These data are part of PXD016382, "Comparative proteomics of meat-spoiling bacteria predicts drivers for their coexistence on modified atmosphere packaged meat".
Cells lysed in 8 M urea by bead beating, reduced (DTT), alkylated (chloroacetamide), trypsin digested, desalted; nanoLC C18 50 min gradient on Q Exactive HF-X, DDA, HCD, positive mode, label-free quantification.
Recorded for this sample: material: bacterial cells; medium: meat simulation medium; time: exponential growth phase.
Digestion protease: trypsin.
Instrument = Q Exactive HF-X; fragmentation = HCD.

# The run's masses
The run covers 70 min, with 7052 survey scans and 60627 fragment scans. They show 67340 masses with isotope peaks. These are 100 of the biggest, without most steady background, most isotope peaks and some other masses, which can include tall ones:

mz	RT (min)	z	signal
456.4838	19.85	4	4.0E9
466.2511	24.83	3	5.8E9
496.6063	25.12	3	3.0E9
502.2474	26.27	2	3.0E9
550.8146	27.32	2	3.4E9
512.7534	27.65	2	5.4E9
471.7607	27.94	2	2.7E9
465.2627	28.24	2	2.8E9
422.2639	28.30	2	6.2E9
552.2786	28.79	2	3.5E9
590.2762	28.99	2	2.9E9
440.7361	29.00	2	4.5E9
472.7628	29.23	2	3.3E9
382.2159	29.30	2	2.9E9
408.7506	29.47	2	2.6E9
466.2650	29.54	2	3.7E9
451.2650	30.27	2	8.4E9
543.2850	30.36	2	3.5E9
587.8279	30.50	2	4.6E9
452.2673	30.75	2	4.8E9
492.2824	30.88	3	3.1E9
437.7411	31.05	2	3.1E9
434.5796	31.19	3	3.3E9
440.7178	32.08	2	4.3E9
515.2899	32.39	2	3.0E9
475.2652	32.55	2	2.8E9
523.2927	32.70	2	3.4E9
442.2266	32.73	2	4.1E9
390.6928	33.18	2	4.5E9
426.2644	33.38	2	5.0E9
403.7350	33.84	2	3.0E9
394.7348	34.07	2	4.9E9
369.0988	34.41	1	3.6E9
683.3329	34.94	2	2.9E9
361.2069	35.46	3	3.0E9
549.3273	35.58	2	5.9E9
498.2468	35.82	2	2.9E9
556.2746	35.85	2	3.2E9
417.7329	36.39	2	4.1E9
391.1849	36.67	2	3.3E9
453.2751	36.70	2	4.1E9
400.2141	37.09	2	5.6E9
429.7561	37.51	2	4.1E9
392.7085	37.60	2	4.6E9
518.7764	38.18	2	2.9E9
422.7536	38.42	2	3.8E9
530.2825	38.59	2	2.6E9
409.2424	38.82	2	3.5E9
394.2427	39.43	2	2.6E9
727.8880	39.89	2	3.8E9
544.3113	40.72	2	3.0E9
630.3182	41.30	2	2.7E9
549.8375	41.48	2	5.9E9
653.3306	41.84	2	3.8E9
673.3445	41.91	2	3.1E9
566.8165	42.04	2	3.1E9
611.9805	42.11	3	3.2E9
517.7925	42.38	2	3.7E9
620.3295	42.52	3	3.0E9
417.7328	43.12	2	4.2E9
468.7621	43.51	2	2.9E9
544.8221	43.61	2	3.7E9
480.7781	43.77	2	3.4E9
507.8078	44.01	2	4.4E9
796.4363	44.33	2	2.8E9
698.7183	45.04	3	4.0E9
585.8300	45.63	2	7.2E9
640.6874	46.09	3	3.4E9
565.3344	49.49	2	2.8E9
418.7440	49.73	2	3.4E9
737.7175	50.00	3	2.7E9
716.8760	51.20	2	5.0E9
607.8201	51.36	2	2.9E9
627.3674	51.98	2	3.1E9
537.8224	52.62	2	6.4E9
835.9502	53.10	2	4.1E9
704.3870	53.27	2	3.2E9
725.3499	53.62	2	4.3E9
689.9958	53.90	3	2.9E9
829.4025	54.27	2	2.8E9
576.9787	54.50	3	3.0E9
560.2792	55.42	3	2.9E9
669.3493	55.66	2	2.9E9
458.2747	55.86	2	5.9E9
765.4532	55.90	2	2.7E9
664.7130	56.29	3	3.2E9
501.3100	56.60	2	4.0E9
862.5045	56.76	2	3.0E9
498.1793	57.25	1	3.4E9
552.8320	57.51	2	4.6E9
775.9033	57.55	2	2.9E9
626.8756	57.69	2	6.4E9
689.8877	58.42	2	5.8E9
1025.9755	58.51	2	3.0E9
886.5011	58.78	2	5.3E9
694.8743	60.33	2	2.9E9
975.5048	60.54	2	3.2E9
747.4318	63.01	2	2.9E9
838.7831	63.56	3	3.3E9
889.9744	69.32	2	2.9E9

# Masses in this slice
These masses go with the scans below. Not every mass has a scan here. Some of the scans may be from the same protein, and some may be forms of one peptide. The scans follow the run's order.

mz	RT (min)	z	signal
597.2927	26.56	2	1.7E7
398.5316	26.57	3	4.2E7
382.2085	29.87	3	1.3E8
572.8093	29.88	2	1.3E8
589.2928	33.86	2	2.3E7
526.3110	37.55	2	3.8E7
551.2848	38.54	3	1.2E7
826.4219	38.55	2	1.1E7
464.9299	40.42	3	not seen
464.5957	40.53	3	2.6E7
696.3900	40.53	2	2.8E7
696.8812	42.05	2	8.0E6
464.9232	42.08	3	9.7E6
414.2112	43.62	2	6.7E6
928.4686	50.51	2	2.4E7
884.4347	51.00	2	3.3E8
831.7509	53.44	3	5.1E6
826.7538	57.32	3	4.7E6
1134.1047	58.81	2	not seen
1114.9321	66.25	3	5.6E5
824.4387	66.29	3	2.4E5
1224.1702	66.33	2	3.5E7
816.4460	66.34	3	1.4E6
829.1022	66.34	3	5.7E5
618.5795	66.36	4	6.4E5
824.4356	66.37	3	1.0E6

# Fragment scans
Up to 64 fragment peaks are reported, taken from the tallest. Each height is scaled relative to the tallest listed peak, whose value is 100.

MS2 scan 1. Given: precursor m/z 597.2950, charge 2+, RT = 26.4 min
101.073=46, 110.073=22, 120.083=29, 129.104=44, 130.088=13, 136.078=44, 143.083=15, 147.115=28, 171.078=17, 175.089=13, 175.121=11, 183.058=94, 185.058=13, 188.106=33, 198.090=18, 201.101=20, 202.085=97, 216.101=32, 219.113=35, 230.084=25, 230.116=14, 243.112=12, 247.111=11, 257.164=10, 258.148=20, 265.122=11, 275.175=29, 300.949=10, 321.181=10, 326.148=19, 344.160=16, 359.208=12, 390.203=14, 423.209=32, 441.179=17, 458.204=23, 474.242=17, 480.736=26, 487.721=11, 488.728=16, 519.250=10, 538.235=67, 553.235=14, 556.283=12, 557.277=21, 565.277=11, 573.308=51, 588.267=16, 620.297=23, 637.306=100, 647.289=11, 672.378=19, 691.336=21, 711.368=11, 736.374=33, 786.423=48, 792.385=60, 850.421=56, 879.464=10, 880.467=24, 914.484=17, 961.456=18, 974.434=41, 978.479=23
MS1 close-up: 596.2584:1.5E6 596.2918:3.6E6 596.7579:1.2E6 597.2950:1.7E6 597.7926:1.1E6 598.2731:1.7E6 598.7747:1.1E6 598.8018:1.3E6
Ion assignments: 175.121 = y1 +R, 423.209 = y3 +TM[Oxidation], 538.235 = y4 +D, 637.306 = y5 +V, 736.374 = y6 +V, 850.421 = y7 +N, 978.479 = y8 +Q, 216.101 = b2 +NT, 344.160 = b3 +Q, 458.204 = b4 +N, 557.277 = b5 +V, 359.208 = y3-CH4SO, 573.308 = y5-CH4SO, 672.378 = y6-CH4SO, 786.423 = y7-CH4SO, 914.484 = y8-CH4SO, 961.456 = y8-NH3, 480.736 = y8-H2O 2+, 198.090 = b2-H2O, 326.148 = b3-H2O, 441.179 = b4-NH3, 188.106 = a2, 101.073 = imm(Q)
First choice: NTQNVVDTM[Oxidation]R, probability 0.90

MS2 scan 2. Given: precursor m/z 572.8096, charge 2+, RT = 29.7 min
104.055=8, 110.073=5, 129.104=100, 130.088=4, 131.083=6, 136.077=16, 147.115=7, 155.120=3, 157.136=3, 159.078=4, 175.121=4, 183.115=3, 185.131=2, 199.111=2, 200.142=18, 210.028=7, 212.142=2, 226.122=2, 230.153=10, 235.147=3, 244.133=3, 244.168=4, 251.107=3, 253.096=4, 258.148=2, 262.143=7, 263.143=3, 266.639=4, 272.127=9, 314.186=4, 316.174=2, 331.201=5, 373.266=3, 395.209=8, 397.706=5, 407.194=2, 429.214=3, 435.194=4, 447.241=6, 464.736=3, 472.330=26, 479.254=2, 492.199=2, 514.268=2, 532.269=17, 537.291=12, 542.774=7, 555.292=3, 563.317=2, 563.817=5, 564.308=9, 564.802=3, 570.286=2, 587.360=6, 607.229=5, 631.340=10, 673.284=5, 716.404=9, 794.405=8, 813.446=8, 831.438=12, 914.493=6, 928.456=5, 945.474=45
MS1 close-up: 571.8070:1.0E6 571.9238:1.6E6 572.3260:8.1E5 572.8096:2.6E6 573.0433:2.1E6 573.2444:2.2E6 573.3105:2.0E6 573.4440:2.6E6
Ion assignments: 472.330 = y4, 587.360 = y5 +D, 716.404 = y6 +E, 831.438 = y7 +D, 945.474 = y8 +N, 537.291 = y9 2+ +K, 200.142 = b2 +AK, 314.186 = b3 +N, 429.214 = b4 +D, 673.284 = b6 +ED, 928.456 = b8 +VR, 464.736 = b8 2+, 514.268 = b9 2+ +V, 183.115 = b2-NH3
First choice: AKNDEDVRVV, probability 0.99

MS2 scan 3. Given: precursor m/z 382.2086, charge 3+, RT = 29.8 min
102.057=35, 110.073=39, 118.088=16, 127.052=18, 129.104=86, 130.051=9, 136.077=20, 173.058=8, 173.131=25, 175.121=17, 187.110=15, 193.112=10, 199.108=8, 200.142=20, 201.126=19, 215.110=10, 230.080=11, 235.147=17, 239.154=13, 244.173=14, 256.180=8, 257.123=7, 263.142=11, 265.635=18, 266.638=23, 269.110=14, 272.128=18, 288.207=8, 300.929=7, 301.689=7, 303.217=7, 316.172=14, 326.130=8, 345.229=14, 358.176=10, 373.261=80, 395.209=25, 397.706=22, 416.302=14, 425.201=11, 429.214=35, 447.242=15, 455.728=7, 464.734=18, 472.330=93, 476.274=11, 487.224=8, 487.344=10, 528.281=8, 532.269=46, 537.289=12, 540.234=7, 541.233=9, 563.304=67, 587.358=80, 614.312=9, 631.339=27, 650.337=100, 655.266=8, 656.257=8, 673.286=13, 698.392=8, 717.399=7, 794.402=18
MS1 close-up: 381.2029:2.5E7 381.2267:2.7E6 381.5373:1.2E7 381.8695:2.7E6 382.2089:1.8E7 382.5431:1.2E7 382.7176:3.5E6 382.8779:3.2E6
Same neutral mass as scan 2, in a different charge state and at about the same time. Shared peaks include that scan's b2, b4, b6, b8 2+, y4, y5 and y9 2+.
Ion assignments: 118.088 = y1 +V, 373.261 = y3 +RV, 472.330 = y4 +V, 587.358 = y5 +D, 537.289 = y9 2+, 200.142 = b2 +AK, 429.214 = b4 +ND, 215.110 = b4 2+, 673.286 = b6 +ED, 464.734 = b8 2+ +VR, 698.392 = y6-H2O, 528.281 = y9-H2O 2+, 541.233 = b5-NH3, 656.257 = b6-NH3, 455.728 = b8-H2O 2+, 358.176 = internal KND, 487.224 = internal KNDE, 102.057 = imm(E)
First choice: AKNDEDVRVV, probability 0.99

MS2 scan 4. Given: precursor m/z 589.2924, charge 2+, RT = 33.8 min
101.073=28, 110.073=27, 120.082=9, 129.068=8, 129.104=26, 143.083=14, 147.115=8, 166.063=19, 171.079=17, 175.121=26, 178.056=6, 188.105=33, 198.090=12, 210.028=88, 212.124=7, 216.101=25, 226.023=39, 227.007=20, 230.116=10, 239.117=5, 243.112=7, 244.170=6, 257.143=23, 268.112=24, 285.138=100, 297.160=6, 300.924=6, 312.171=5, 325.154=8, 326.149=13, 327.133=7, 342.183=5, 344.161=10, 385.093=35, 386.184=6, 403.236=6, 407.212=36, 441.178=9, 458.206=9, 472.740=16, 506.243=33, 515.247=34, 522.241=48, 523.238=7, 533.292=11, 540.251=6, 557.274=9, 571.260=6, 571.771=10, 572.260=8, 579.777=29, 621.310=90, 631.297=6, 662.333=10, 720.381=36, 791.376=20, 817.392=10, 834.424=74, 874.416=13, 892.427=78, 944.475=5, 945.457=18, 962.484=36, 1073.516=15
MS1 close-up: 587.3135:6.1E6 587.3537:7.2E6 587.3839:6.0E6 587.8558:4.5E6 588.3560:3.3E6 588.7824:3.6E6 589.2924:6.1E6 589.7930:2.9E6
Relative to scan 1, the neutral mass is about 16.01 Da lighter. Shared peaks include scan 1's b2, b3, b4, b5 and y1. Moved by the same mass: that scan's y3 to 407.212, y4 to 522.241, y5 to 621.310, y6 to 720.381, y7 to 834.424.
Ion assignments: 175.121 = y1 +R, 407.212 = y3 +TM, 522.241 = y4 +D, 621.310 = y5 +V, 720.381 = y6 +V, 834.424 = y7 +N, 962.484 = y8 +Q, 216.101 = b2 +NT, 344.161 = b3 +Q, 458.206 = b4 +N, 557.274 = b5 +V, 817.392 = y7-NH3, 944.475 = y8-H2O, 945.457 = y8-NH3, 472.740 = y8-H2O 2+, 198.090 = b2-H2O, 326.149 = b3-H2O, 327.133 = b3-NH3, 441.178 = b4-NH3, 540.251 = b5-NH3, 188.105 = a2, 342.183 = internal QNV, 101.073 = imm(Q)
First choice: NTQNVVDTMR, probability 0.99
Looks chimeric with: FHTEEGFGPR (2+, m/z 588.78): 285.138 = b2, 386.184 = b3, 533.292 = y5, 662.333 = y6, 791.376 = y7, 892.427 = y8

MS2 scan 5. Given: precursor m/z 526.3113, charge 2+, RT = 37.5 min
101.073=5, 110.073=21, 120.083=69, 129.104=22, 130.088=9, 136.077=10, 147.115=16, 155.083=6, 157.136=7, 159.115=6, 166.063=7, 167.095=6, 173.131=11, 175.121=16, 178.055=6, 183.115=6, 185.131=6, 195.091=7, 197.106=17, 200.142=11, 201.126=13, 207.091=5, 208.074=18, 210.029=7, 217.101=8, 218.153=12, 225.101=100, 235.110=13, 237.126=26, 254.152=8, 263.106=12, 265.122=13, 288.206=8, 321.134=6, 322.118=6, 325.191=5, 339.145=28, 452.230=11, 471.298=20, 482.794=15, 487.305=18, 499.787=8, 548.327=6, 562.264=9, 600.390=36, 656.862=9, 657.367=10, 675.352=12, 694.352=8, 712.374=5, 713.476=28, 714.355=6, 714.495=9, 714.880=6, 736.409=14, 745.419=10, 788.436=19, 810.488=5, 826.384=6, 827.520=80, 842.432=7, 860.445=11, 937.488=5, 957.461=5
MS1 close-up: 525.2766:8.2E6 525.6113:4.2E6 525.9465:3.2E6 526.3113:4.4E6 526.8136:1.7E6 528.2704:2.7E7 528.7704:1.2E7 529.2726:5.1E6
Ion assignments: 175.121 = y1 +R, 288.206 = y2 +L, 487.305 = y4 +AQ, 600.390 = y5 +I, 713.476 = y6 +I, 827.520 = y7 +N, 482.794 = y8 2+ +H, 225.101 = b2 +SH, 339.145 = b3 +N, 452.230 = b4 +I, 810.488 = y7-NH3, 207.091 = b2-H2O, 321.134 = b3-H2O, 322.118 = b3-NH3, 197.106 = a2, 157.136 = internal IA-CO, 185.131 = internal IA, 101.073 = imm(Q), 110.073 = imm(H)
First choice: SHNIIAQLR, probability 0.99

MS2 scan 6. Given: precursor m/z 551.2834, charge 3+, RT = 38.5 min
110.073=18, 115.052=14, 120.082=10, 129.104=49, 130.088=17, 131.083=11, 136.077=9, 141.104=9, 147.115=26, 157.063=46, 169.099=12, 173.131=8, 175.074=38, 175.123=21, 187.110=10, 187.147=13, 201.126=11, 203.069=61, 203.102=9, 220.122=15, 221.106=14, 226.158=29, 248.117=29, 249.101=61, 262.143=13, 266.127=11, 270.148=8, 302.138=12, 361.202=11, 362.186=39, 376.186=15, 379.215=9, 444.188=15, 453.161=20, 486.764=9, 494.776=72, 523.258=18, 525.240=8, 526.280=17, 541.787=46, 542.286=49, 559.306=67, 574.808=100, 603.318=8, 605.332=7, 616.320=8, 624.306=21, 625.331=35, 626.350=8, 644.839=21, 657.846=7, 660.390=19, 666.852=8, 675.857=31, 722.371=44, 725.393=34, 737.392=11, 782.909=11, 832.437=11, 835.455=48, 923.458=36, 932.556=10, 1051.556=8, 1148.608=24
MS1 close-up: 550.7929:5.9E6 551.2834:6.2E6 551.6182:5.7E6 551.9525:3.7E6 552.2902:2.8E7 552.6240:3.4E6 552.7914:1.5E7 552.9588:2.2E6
Ion assignments: 147.115 = y1 +K, 262.143 = y2 +D, 376.186 = y3 +N, 523.258 = y4 +F, 624.306 = y5 +T, 737.392 = y6 +L, 923.458 = y8 +GE, 1051.556 = y9 +K, 526.280 = y9 2+, 1148.608 = y10 +P, 574.808 = y10 2+, 625.331 = y11 2+ +T, 675.857 = y12 2+ +T, 725.393 = y13 2+ +V, 782.909 = y14 2+ +D, 203.069 = b2 +SD, 302.138 = b3 +V, 129.104 = y1-H2O, 130.088 = y1-NH3, 666.852 = y12-H2O 2+, 175.074 = a2, 120.082 = imm(F)
First choice: SDVTTPKGELTFNDK, probability 0.99
Looks chimeric with: QHLYPTWR (2+, m/z 550.79): 266.127 = b2, 361.202 = y2, 379.215 = b3, 559.306 = y4, 722.371 = y5, 835.455 = y6

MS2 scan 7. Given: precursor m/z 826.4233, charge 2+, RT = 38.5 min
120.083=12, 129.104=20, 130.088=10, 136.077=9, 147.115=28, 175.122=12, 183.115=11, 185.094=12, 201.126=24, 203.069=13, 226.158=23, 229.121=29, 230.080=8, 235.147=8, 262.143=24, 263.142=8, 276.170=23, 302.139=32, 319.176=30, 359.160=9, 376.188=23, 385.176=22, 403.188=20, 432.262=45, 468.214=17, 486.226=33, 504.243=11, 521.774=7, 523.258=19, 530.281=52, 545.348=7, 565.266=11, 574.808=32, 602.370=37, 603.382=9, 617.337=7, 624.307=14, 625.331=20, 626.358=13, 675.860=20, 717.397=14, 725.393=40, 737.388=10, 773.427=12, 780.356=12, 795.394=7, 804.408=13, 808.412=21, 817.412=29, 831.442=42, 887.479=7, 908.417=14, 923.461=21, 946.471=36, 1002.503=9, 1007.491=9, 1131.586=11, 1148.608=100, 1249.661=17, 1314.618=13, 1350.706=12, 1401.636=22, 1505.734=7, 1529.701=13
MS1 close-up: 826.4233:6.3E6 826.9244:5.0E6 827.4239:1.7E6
Same neutral mass as scan 6, at another charge and at about the same time. Recurring here: that scan's y5, y6, y8, y10, y10 2+, y11 2+, y12 2+ and y13 2+.
Ion assignments: 147.115 = y1 +K, 262.143 = y2 +D, 376.188 = y3 +N, 523.258 = y4 +F, 624.307 = y5 +T, 737.388 = y6 +L, 923.461 = y8 +GE, 1148.608 = y10 +PK, 574.808 = y10 2+, 1249.661 = y11 +T, 625.331 = y11 2+, 1350.706 = y12 +T, 675.860 = y12 2+, 725.393 = y13 2+ +V, 203.069 = b2 +SD, 302.139 = b3 +V, 403.188 = b4 +T, 1505.734 = b14, 129.104 = y1-H2O, 130.088 = y1-NH3, 359.160 = y3-NH3, 1131.586 = y10-NH3, 385.176 = b4-H2O, 486.226 = b5-H2O, 817.412 = prec-H2O 2+, 183.115 = internal VT-H2O, 201.126 = internal VT, 226.158 = internal PK, 230.080 = internal ND, 626.358 = internal PKGELT, 120.083 = imm(F)
First choice: SDVTTPKGELTFNDK, probability 0.99

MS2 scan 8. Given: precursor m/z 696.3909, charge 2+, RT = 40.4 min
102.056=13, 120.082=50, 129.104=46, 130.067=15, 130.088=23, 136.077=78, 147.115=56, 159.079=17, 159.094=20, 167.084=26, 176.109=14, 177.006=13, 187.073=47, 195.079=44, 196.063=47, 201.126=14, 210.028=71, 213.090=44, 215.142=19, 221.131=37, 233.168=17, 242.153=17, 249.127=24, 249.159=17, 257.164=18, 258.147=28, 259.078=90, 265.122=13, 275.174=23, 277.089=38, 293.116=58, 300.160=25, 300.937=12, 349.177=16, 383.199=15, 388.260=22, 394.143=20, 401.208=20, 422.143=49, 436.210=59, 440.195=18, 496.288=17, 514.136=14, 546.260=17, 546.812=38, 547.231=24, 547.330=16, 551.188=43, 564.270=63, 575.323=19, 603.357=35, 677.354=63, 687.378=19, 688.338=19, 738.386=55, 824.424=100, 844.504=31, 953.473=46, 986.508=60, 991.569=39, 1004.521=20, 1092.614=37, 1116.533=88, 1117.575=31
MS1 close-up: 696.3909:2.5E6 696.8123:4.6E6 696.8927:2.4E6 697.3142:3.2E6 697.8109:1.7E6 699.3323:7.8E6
Ion assignments: 147.115 = y1 +K, 275.174 = y2 +Q, 388.260 = y3 +I, 844.504 = y7, 991.569 = y8 +F, 496.288 = y8 2+, 1092.614 = y9 +T, 546.812 = y9 2+, 603.357 = y10 2+ +L, 187.073 = b2 +GE, 300.160 = b3 +L, 401.208 = b4 +T, 1004.521 = b9, 129.104 = y1-H2O, 130.088 = y1-NH3, 257.164 = y2-H2O, 258.147 = y2-NH3, 383.199 = b4-H2O, 986.508 = b9-H2O, 159.079 = a2, 687.378 = prec-H2O 2+, 102.056 = imm(E), 120.082 = imm(F)
First choice: GELTFNDKVIQK, probability 0.99

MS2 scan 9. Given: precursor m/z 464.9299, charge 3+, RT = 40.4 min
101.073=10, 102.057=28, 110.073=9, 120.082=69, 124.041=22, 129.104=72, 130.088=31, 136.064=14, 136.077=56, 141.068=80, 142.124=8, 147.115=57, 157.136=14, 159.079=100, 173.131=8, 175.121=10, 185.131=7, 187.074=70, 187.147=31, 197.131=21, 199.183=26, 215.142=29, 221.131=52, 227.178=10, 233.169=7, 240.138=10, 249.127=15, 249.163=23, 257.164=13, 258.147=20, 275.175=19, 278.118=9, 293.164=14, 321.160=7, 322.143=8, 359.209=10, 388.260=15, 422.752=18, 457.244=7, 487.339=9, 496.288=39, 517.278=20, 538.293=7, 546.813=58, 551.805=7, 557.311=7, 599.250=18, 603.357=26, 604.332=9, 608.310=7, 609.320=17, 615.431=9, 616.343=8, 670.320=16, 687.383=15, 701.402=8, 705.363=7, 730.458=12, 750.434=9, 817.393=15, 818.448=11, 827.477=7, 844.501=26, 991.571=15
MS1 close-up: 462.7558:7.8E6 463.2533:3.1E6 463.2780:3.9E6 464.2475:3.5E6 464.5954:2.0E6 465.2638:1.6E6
Ion assignments: 147.115 = y1 +K, 275.175 = y2 +Q, 388.260 = y3 +I, 615.431 = y5 +KV, 730.458 = y6 +D, 844.501 = y7 +N, 422.752 = y7 2+, 991.571 = y8 +F, 496.288 = y8 2+, 546.813 = y9 2+ +T, 603.357 = y10 2+ +L, 187.074 = b2 +GE, 129.104 = y1-H2O, 130.088 = y1-NH3, 257.164 = y2-H2O, 258.147 = y2-NH3, 827.477 = y7-NH3, 159.079 = a2, 187.147 = internal LT-CO, 197.131 = internal LT-H2O, 215.142 = internal LT, 221.131 = internal TF-CO, 249.127 = internal TF, 457.244 = internal NDKV, 101.073 = imm(Q), 102.057 = imm(E), 120.082 = imm(F)
First choice: GELTFNDKVIQK selected as M+1, probability 0.99

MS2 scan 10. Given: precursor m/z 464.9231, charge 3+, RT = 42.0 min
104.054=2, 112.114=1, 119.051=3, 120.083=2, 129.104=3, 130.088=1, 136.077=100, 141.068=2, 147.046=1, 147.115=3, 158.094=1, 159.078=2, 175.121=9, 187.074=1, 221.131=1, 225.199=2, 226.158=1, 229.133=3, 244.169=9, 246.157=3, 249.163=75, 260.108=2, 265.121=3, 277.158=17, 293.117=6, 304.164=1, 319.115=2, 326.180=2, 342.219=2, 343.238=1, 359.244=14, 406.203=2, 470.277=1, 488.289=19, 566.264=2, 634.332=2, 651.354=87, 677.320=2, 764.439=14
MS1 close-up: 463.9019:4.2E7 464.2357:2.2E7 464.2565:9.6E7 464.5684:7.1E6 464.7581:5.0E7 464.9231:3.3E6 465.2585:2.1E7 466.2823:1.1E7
Ion assignments: 175.121 = y1 +R, 246.157 = y2 +A, 359.244 = y3 +I, 488.289 = y4 +E, 651.354 = y5 +Y, 326.180 = y5 2+, 158.094 = y1-NH3, 229.133 = y2-NH3, 342.219 = y3-NH3, 470.277 = y4-H2O, 634.332 = y5-NH3, 221.131 = a2, 265.121 = internal YE-CO, 293.117 = internal YE, 406.203 = internal YEI, 120.083 = imm(F), 136.077 = imm(Y)
First choice: FTHSLGVYEIAR, probability 0.85; else something unlisted, probability 0.15

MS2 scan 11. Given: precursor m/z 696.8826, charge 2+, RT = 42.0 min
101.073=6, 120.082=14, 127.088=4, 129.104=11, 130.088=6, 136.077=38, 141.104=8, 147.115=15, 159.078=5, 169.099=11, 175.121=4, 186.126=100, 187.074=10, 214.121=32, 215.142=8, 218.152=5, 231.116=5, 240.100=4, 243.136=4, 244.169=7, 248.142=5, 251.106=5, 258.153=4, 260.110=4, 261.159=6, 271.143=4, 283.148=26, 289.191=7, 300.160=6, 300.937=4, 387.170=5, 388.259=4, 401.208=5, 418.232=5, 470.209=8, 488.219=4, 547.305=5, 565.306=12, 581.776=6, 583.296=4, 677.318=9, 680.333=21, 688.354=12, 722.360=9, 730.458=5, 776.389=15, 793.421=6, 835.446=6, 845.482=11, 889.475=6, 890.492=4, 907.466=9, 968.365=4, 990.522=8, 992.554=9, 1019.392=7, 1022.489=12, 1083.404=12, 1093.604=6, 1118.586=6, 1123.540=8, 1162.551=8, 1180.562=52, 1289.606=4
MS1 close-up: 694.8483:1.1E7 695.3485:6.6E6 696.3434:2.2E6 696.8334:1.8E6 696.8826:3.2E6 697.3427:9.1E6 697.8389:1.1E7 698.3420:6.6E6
Against scan 8, the neutral mass is about 0.98 Da heavier. Recurring here: that scan's b2, b3, b4, y1 and y3. Moved by the same mass, divided by the ion's charge: that scan's y7 to 845.482, y8 to 992.554, y9 to 1093.604, y9 2+ to 547.305.
Ion assignments: 147.115 = y1 +K, 388.259 = y3 +IQ, 730.458 = y6 +DKV, 845.482 = y7 +N[Deamidated], 992.554 = y8 +F, 1093.604 = y9 +T, 547.305 = y9 2+, 187.074 = b2 +GE, 300.160 = b3 +L, 401.208 = b4 +T, 1118.586 = b10, 129.104 = y1-H2O, 130.088 = y1-NH3, 159.078 = a2, 101.073 = imm(Q), 120.082 = imm(F)
First choice: GELTFN[Deamidated]DKVIQK, probability 0.99

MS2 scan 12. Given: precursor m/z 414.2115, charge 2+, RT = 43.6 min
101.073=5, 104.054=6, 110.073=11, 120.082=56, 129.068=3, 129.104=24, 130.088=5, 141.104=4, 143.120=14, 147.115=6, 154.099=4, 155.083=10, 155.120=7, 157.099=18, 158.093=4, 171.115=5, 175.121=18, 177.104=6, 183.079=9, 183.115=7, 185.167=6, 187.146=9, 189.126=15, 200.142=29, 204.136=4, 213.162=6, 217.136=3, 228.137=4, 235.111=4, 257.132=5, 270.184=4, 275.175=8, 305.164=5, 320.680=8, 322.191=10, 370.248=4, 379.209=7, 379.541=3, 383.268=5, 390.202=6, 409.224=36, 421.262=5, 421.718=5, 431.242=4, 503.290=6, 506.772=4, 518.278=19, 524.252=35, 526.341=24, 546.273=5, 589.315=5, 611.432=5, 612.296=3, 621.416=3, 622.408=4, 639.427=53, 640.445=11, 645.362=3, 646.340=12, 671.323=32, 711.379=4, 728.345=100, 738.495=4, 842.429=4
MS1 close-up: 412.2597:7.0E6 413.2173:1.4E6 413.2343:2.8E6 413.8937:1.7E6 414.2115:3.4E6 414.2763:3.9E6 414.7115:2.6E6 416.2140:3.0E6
Ion assignments: 175.121 = y1 +R, 322.191 = y2 +F, 409.224 = y3 +S, 524.252 = y4 +D, 671.323 = y5 +F, 728.345 = y6 +G, 157.099 = b2 +VG, 158.093 = y1-NH3, 305.164 = y2-NH3, 129.104 = a2, 235.111 = internal SF, 120.082 = imm(F)
First choice: VGFDSFR, probability 0.99
Looks chimeric with: NIGIMAHIDAGK (3+, m/z 413.89): 147.115 = y1, 204.136 = y2, 228.137 = b2, 275.175 = y3, 390.202 = y4, 503.290 = y5, 842.429 = y8

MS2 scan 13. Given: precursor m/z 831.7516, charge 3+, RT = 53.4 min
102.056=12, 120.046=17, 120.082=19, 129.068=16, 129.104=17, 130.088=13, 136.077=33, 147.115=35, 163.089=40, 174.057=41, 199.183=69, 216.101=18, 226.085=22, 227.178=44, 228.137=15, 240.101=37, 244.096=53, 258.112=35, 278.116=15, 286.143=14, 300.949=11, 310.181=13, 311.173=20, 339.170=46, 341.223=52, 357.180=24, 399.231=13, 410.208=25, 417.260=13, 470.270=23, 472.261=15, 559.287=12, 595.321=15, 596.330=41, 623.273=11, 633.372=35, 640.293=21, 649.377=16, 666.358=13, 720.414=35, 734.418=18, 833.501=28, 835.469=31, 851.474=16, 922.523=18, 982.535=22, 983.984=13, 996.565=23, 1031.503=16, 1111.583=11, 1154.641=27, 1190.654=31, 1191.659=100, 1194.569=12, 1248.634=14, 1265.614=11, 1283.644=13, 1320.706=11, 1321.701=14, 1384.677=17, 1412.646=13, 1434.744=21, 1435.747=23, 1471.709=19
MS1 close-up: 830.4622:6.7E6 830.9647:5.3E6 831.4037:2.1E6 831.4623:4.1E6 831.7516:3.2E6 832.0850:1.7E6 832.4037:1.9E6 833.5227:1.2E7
Ion assignments: 147.115 = y1 +K, 310.181 = y2 +Y, 1031.503 = y9, 1194.569 = y10 +Y, 1265.614 = y11 +A, 1412.646 = y12 +M[Oxidation], 983.984 = y17 2+, 258.112 = b2 +EQ, 357.180 = b3 +V, 129.104 = y1-H2O, 130.088 = y1-NH3, 240.101 = b2-H2O, 339.170 = b3-H2O, 410.208 = b4-H2O, 102.056 = a1, 286.143 = internal AVD, 399.231 = internal AVDL, 136.077 = imm(Y)
First choice: EQVAVDLNVIM[Oxidation]AYGNNAHDIYK, probability 0.90

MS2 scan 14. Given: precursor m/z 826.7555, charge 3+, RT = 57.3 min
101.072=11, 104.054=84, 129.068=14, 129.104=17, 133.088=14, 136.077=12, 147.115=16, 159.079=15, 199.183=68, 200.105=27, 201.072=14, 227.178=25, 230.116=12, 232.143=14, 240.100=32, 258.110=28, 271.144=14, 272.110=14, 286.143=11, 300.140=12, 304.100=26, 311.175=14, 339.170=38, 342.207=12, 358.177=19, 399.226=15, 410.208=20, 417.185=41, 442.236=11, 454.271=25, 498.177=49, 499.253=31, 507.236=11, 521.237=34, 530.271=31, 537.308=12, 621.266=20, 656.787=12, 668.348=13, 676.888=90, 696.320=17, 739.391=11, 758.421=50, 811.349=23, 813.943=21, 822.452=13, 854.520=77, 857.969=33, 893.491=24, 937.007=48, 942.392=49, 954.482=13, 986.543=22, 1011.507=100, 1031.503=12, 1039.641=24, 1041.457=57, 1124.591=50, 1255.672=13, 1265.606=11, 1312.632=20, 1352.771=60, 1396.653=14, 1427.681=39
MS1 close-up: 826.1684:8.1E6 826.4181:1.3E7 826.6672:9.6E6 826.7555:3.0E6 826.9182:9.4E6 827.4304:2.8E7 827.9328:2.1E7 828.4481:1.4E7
Ion assignments: 147.115 = y1 +K, 1031.503 = y9, 1265.606 = y11 +AY, 1396.653 = y12 +M, 258.110 = b2 +EQ, 129.104 = y1-H2O, 240.100 = b2-H2O, 339.170 = b3-H2O, 410.208 = b4-H2O, 230.116 = a2, 101.072 = imm(Q), 104.054 = imm(M), 136.077 = imm(Y)
First choice: EQVAVDLNVIMAYGNNAHDIYK selected as M+1, probability 0.60; else something unlisted, probability 0.40

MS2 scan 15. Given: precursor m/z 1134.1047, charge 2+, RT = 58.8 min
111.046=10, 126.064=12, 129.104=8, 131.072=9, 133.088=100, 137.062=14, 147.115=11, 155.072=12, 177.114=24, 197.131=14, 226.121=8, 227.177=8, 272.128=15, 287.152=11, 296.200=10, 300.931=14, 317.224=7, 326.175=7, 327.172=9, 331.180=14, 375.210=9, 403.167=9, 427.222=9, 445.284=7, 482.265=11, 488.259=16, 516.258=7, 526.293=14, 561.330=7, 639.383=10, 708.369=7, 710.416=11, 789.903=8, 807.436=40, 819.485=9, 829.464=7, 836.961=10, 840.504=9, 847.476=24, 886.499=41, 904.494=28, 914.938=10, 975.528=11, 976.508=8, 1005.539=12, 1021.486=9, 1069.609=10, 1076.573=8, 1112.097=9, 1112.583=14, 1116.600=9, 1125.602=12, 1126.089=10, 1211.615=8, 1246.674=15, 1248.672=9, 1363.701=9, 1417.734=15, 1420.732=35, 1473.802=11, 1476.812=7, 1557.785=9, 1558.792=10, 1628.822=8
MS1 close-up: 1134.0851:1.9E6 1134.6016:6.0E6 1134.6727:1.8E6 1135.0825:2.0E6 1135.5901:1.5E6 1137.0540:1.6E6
Ion assignments: 147.115 = y1 +K, 317.224 = y3 +AV, 445.284 = y4 +Q, 1420.732 = y12, 1557.785 = y13 +H, 1628.822 = y14 +A, 427.222 = b4, 526.293 = b5 +V, 639.383 = b6 +I, 710.416 = b7 +A, 847.476 = b8 +H, 789.903 = b14 2+, 129.104 = y1-H2O, 829.464 = b8-H2O, 819.485 = a8, 1125.602 = prec-NH3 2+, 1558.792 = y13 13C
First choice: TPLDVIAHPDYDIQLMQAVK, probability 0.90

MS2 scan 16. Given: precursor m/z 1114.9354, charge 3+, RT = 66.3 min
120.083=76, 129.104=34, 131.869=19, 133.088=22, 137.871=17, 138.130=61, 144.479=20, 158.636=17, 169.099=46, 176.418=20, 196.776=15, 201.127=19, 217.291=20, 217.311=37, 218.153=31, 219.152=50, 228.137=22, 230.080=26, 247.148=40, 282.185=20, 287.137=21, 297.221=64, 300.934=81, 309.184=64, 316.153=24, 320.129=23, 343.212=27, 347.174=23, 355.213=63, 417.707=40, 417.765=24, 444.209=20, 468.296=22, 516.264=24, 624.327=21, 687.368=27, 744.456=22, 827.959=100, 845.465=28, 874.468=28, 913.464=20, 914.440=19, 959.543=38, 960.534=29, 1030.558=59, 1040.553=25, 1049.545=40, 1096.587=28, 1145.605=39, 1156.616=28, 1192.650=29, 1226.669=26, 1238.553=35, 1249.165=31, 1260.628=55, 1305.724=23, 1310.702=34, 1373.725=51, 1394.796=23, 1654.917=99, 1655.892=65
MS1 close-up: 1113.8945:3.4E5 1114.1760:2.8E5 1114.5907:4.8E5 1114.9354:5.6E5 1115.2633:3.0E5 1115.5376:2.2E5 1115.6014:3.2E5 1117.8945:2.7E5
Ion assignments: 218.153 = y2 +AK, 355.213 = y3 +H, 468.296 = y4 +I, 744.456 = y6 +YL, 959.543 = y8 +SQ, 1030.558 = y9 +A, 1145.605 = y10 +D, 1260.628 = y11 +D, 1373.725 = y12 +L, 687.368 = y12 2+, 1654.917 = y15 +PAL, 827.959 = y15 2+, 1049.545 = y19 2+, 1156.616 = y21 2+ +TI, 1249.165 = y23 2+ +NA, 1305.724 = y24 2+ +L, 247.148 = b2 +VF, 845.465 = b9, 129.104 = y1-H2O, 201.127 = y2-NH3, 1040.553 = y19-H2O 2+, 1226.669 = b13-H2O, 219.152 = a2, 282.185 = internal PAL, 287.137 = internal ATN, 347.174 = internal FAGA, 120.083 = imm(F)
First choice: VFAGATNALNATINN[Deamidated]LTPALLDDASQYLIHAK selected as M+1, probability 0.50; else VFAGATNALNATIN[Deamidated]NLTPALLDDASQYLIHAK selected as M+1, probability 0.40

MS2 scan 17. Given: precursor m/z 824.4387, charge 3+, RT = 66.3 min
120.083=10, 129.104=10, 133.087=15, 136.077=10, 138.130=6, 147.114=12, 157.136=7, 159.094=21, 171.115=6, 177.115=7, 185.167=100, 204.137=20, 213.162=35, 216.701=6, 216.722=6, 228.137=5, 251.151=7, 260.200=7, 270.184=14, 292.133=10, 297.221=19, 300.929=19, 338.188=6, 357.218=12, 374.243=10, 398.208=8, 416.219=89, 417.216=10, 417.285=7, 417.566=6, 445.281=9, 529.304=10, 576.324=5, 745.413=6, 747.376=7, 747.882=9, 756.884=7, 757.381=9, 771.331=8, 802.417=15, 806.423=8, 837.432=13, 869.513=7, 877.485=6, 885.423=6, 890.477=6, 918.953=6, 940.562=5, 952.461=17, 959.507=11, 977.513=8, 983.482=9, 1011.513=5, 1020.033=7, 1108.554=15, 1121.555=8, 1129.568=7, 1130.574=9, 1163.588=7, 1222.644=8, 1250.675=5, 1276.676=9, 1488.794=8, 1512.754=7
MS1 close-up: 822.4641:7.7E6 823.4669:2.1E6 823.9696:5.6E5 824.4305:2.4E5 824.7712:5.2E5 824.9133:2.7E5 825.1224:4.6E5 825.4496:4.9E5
Ion assignments: nothing assigned
First choice: no reliable match

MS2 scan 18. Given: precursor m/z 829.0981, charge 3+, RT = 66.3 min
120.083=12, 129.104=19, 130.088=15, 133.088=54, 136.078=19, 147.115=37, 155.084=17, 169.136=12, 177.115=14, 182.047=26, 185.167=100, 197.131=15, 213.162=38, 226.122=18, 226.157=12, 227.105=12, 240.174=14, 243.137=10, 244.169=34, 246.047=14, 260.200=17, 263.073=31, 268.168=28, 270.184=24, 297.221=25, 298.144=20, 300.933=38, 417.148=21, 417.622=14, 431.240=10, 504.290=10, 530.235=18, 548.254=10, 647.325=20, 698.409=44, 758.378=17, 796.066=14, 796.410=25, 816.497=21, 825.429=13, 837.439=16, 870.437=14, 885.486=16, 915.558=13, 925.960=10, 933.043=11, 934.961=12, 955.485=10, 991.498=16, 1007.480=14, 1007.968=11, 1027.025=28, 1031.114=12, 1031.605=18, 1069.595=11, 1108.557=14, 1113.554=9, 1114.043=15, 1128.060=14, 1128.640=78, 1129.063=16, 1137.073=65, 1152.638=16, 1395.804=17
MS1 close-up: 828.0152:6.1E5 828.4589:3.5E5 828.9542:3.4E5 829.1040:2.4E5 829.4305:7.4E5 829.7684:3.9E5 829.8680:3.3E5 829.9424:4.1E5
Ion assignments: 147.115 = y1 +K, 260.200 = y2 +I, 837.439 = y8, 870.437 = y17 2+, 934.961 = y18 2+ +E, 991.498 = y19 2+ +I, 1027.025 = y20 2+ +A, 1108.557 = y21 2+ +Y, 1137.073 = y22 2+ +G, 758.378 = y22 3+, 213.162 = b2 +VI, 270.184 = b3 +G, 504.290 = b5 +YA, 129.104 = y1-H2O, 130.088 = y1-NH3, 925.960 = y18-H2O 2+, 1128.060 = y22-H2O 2+, 185.167 = a2, 268.168 = internal PGL, 120.083 = imm(F), 136.078 = imm(Y)
First choice: VIGYAIENVPGLLGVDGGFMANIK, carrying a calcium ion in place of two protons (+37.947 Da) at an undetermined site, probability 0.40; else something unlisted, probability 0.60

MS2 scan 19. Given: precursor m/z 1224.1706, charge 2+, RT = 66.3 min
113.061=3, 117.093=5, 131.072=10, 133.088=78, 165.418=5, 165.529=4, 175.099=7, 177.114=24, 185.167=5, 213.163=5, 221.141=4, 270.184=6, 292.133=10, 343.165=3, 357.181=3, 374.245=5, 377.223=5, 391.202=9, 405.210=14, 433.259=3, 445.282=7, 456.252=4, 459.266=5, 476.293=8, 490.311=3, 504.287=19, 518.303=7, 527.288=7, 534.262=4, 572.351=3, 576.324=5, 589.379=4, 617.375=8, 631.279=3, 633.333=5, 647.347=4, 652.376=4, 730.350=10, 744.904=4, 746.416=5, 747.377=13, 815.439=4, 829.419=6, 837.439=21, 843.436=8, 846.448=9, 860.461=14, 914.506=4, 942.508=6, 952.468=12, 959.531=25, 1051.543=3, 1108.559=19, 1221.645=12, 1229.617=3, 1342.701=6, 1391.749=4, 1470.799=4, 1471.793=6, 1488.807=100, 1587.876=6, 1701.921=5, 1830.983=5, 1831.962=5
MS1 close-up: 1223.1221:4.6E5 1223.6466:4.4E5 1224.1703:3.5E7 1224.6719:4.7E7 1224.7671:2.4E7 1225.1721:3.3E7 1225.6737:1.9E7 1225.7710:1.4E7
Ion assignments: 374.245 = y3 +NIK, 445.282 = y4 +A, 576.324 = y5 +M, 837.439 = y8 +GGF, 952.468 = y9 +D, 1051.543 = y10 +V, 1108.559 = y11 +G, 1221.645 = y12 +L, 1391.749 = y14 +GL, 1488.807 = y15 +P, 744.904 = y15 2+, 1587.876 = y16 +V, 1701.921 = y17 +N, 213.163 = b2 +VI, 270.184 = b3 +G, 504.287 = b5 +YA, 617.375 = b6 +I, 746.416 = b7 +E, 860.461 = b8 +N, 959.531 = b9 +V, 1470.799 = y15-H2O, 843.436 = b8-NH3, 942.508 = b9-NH3, 185.167 = a2, 476.293 = a5, 589.379 = a6, 292.133 = internal GYA, 343.165 = internal ENV, 357.181 = internal IEN, 456.252 = internal IENV, 1471.793 = y15-H2O 13C
First choice: VIGYAIENVPGLLGVDGGFMANIK, probability 0.99

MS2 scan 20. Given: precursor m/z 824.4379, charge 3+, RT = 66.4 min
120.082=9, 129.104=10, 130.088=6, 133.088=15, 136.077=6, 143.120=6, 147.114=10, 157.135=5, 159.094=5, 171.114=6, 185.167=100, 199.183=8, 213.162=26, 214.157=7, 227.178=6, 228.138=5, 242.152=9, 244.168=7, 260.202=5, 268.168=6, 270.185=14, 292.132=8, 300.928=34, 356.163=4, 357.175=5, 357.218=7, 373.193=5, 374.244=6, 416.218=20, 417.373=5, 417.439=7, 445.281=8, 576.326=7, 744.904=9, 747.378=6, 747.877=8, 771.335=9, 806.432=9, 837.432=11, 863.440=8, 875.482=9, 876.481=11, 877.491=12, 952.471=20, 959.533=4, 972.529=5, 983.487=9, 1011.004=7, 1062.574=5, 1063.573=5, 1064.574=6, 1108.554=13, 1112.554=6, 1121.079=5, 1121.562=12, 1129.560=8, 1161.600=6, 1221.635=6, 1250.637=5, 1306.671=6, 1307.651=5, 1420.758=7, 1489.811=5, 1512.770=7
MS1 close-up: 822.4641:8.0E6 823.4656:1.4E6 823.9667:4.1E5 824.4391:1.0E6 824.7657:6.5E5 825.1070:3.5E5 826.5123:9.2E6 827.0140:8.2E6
Against scan 19, the neutral mass is about 23.97 Da heavier. Shared peaks include scan 19's y3, y4, y5, y8, y9, y11, y12 and y15 2+. Shifted by that mass: scan 19's b9 to 983.487.
Ion assignments: 147.114 = y1 +K, 260.202 = y2 +I, 374.244 = y3 +N, 445.281 = y4 +A, 576.326 = y5 +M, 837.432 = y8 +GGF, 952.471 = y9 +D, 1108.554 = y11 +GV, 1221.635 = y12 +L, 744.904 = y15 2+ +PGL, 213.162 = b2 +VI, 270.185 = b3 +G, 983.487 = b9, 1250.637 = b12 +PGL, 1420.758 = b14 +LG, 129.104 = y1-H2O, 130.088 = y1-NH3, 357.218 = y3-NH3, 1011.004 = y20-H2O 2+, 1121.079 = y22-H2O 2+, 1121.562 = y22-NH3 2+, 185.167 = a2, 143.120 = internal IG-CO, 171.114 = internal IG, 199.183 = internal LL-CO, 227.178 = internal LL, 228.138 = internal NI, 268.168 = internal PGL, 292.132 = internal GYA, 120.082 = imm(F), 136.077 = imm(Y)
First choice: VIGYAIENVPGLLGVDGGFMANIK with an aluminium ion in place of three protons (+23.958 Da); the site is not settled, probability 0.90

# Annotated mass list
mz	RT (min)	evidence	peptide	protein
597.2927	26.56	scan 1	NTQNVVDTM[Oxidation]R	MurR/RpiR family transcriptional regulator (A0AB35G006)
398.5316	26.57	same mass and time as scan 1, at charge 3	NTQNVVDTM[Oxidation]R	MurR/RpiR family transcriptional regulator (A0AB35G006)
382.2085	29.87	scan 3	AKNDEDVRVV	Stress response regulator gls24 homolog (A0AB35FZJ8)
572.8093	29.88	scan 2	AKNDEDVRVV	Stress response regulator gls24 homolog (A0AB35FZJ8)
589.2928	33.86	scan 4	NTQNVVDTMR	MurR/RpiR family transcriptional regulator (A0AB35G006)
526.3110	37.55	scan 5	SHNIIAQLR	MurR/RpiR family transcriptional regulator (A0AB35G006)
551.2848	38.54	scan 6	SDVTTPKGELTFNDK	Stress response regulator gls24 homolog (A0AB35FZJ8)
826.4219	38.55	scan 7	SDVTTPKGELTFNDK	Stress response regulator gls24 homolog (A0AB35FZJ8)
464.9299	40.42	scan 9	GELTFNDKVIQK selected as M+1	Stress response regulator gls24 homolog (A0AB35FZJ8)
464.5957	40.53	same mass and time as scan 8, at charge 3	GELTFNDKVIQK	Stress response regulator gls24 homolog (A0AB35FZJ8)
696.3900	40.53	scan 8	GELTFNDKVIQK	Stress response regulator gls24 homolog (A0AB35FZJ8)
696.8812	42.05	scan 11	GELTFN[Deamidated]DKVIQK	Stress response regulator gls24 homolog (A0AB35FZJ8)
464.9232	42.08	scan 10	FTHSLGVYEIAR	-
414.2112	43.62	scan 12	VGFDSFR	MurR/RpiR family transcriptional regulator (A0AB35G006)
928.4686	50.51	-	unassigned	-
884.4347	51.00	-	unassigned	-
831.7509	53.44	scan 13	EQVAVDLNVIM[Oxidation]AYGNNAHDIYK	Stress response regulator gls24 homolog (A0AB35FZJ8)
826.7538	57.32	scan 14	EQVAVDLNVIMAYGNNAHDIYK selected as M+1 (uncertain)	Stress response regulator gls24 homolog (A0AB35FZJ8), if the peptide is right
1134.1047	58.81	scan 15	TPLDVIAHPDYDIQLMQAVK	MurR/RpiR family transcriptional regulator (A0AB35G006)
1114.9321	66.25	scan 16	VFAGATNALNATINN[Deamidated]LTPALLDDASQYLIHAK selected as M+1 (uncertain)	MurR/RpiR family transcriptional regulator (A0AB35G006)
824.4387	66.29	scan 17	unassigned	-
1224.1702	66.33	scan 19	VIGYAIENVPGLLGVDGGFMANIK	Stress response regulator gls24 homolog (A0AB35FZJ8)
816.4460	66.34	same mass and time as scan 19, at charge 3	VIGYAIENVPGLLGVDGGFMANIK	Stress response regulator gls24 homolog (A0AB35FZJ8)
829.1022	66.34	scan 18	VIGYAIENVPGLLGVDGGFMANIK, carrying a calcium ion in place of two protons (+37.947 Da) at an undetermined site (only a guess)	Stress response regulator gls24 homolog (A0AB35FZJ8), if the peptide is right
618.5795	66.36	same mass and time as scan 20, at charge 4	VIGYAIENVPGLLGVDGGFMANIK, carrying an aluminium ion in place of three protons (+23.958 Da) at an undetermined site	Stress response regulator gls24 homolog (A0AB35FZJ8)
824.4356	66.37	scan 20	VIGYAIENVPGLLGVDGGFMANIK with an aluminium ion in place of three protons (+23.958 Da) (unlocalised)	Stress response regulator gls24 homolog (A0AB35FZJ8)

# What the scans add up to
- Scans 1, 4, 5, 12, 15 and 16: 5 peptides of MurR/RpiR family transcriptional regulator (KII88_07035, A0AB35G006). These scans cover residues 2-10, 60-66, 100-131, 155-174 and 264-273 of its 282 residues.
- Scans 2, 3, 6, 7, 8, 9, 11, 13, 19 and 20: 5 peptides of Stress response regulator gls24 homolog (KII88_06070, A0AB35FZJ8). These scans cover residues 11-53, 73-94 and 164-173 of its 173 residues. Scans 14 and 18 may belong here too.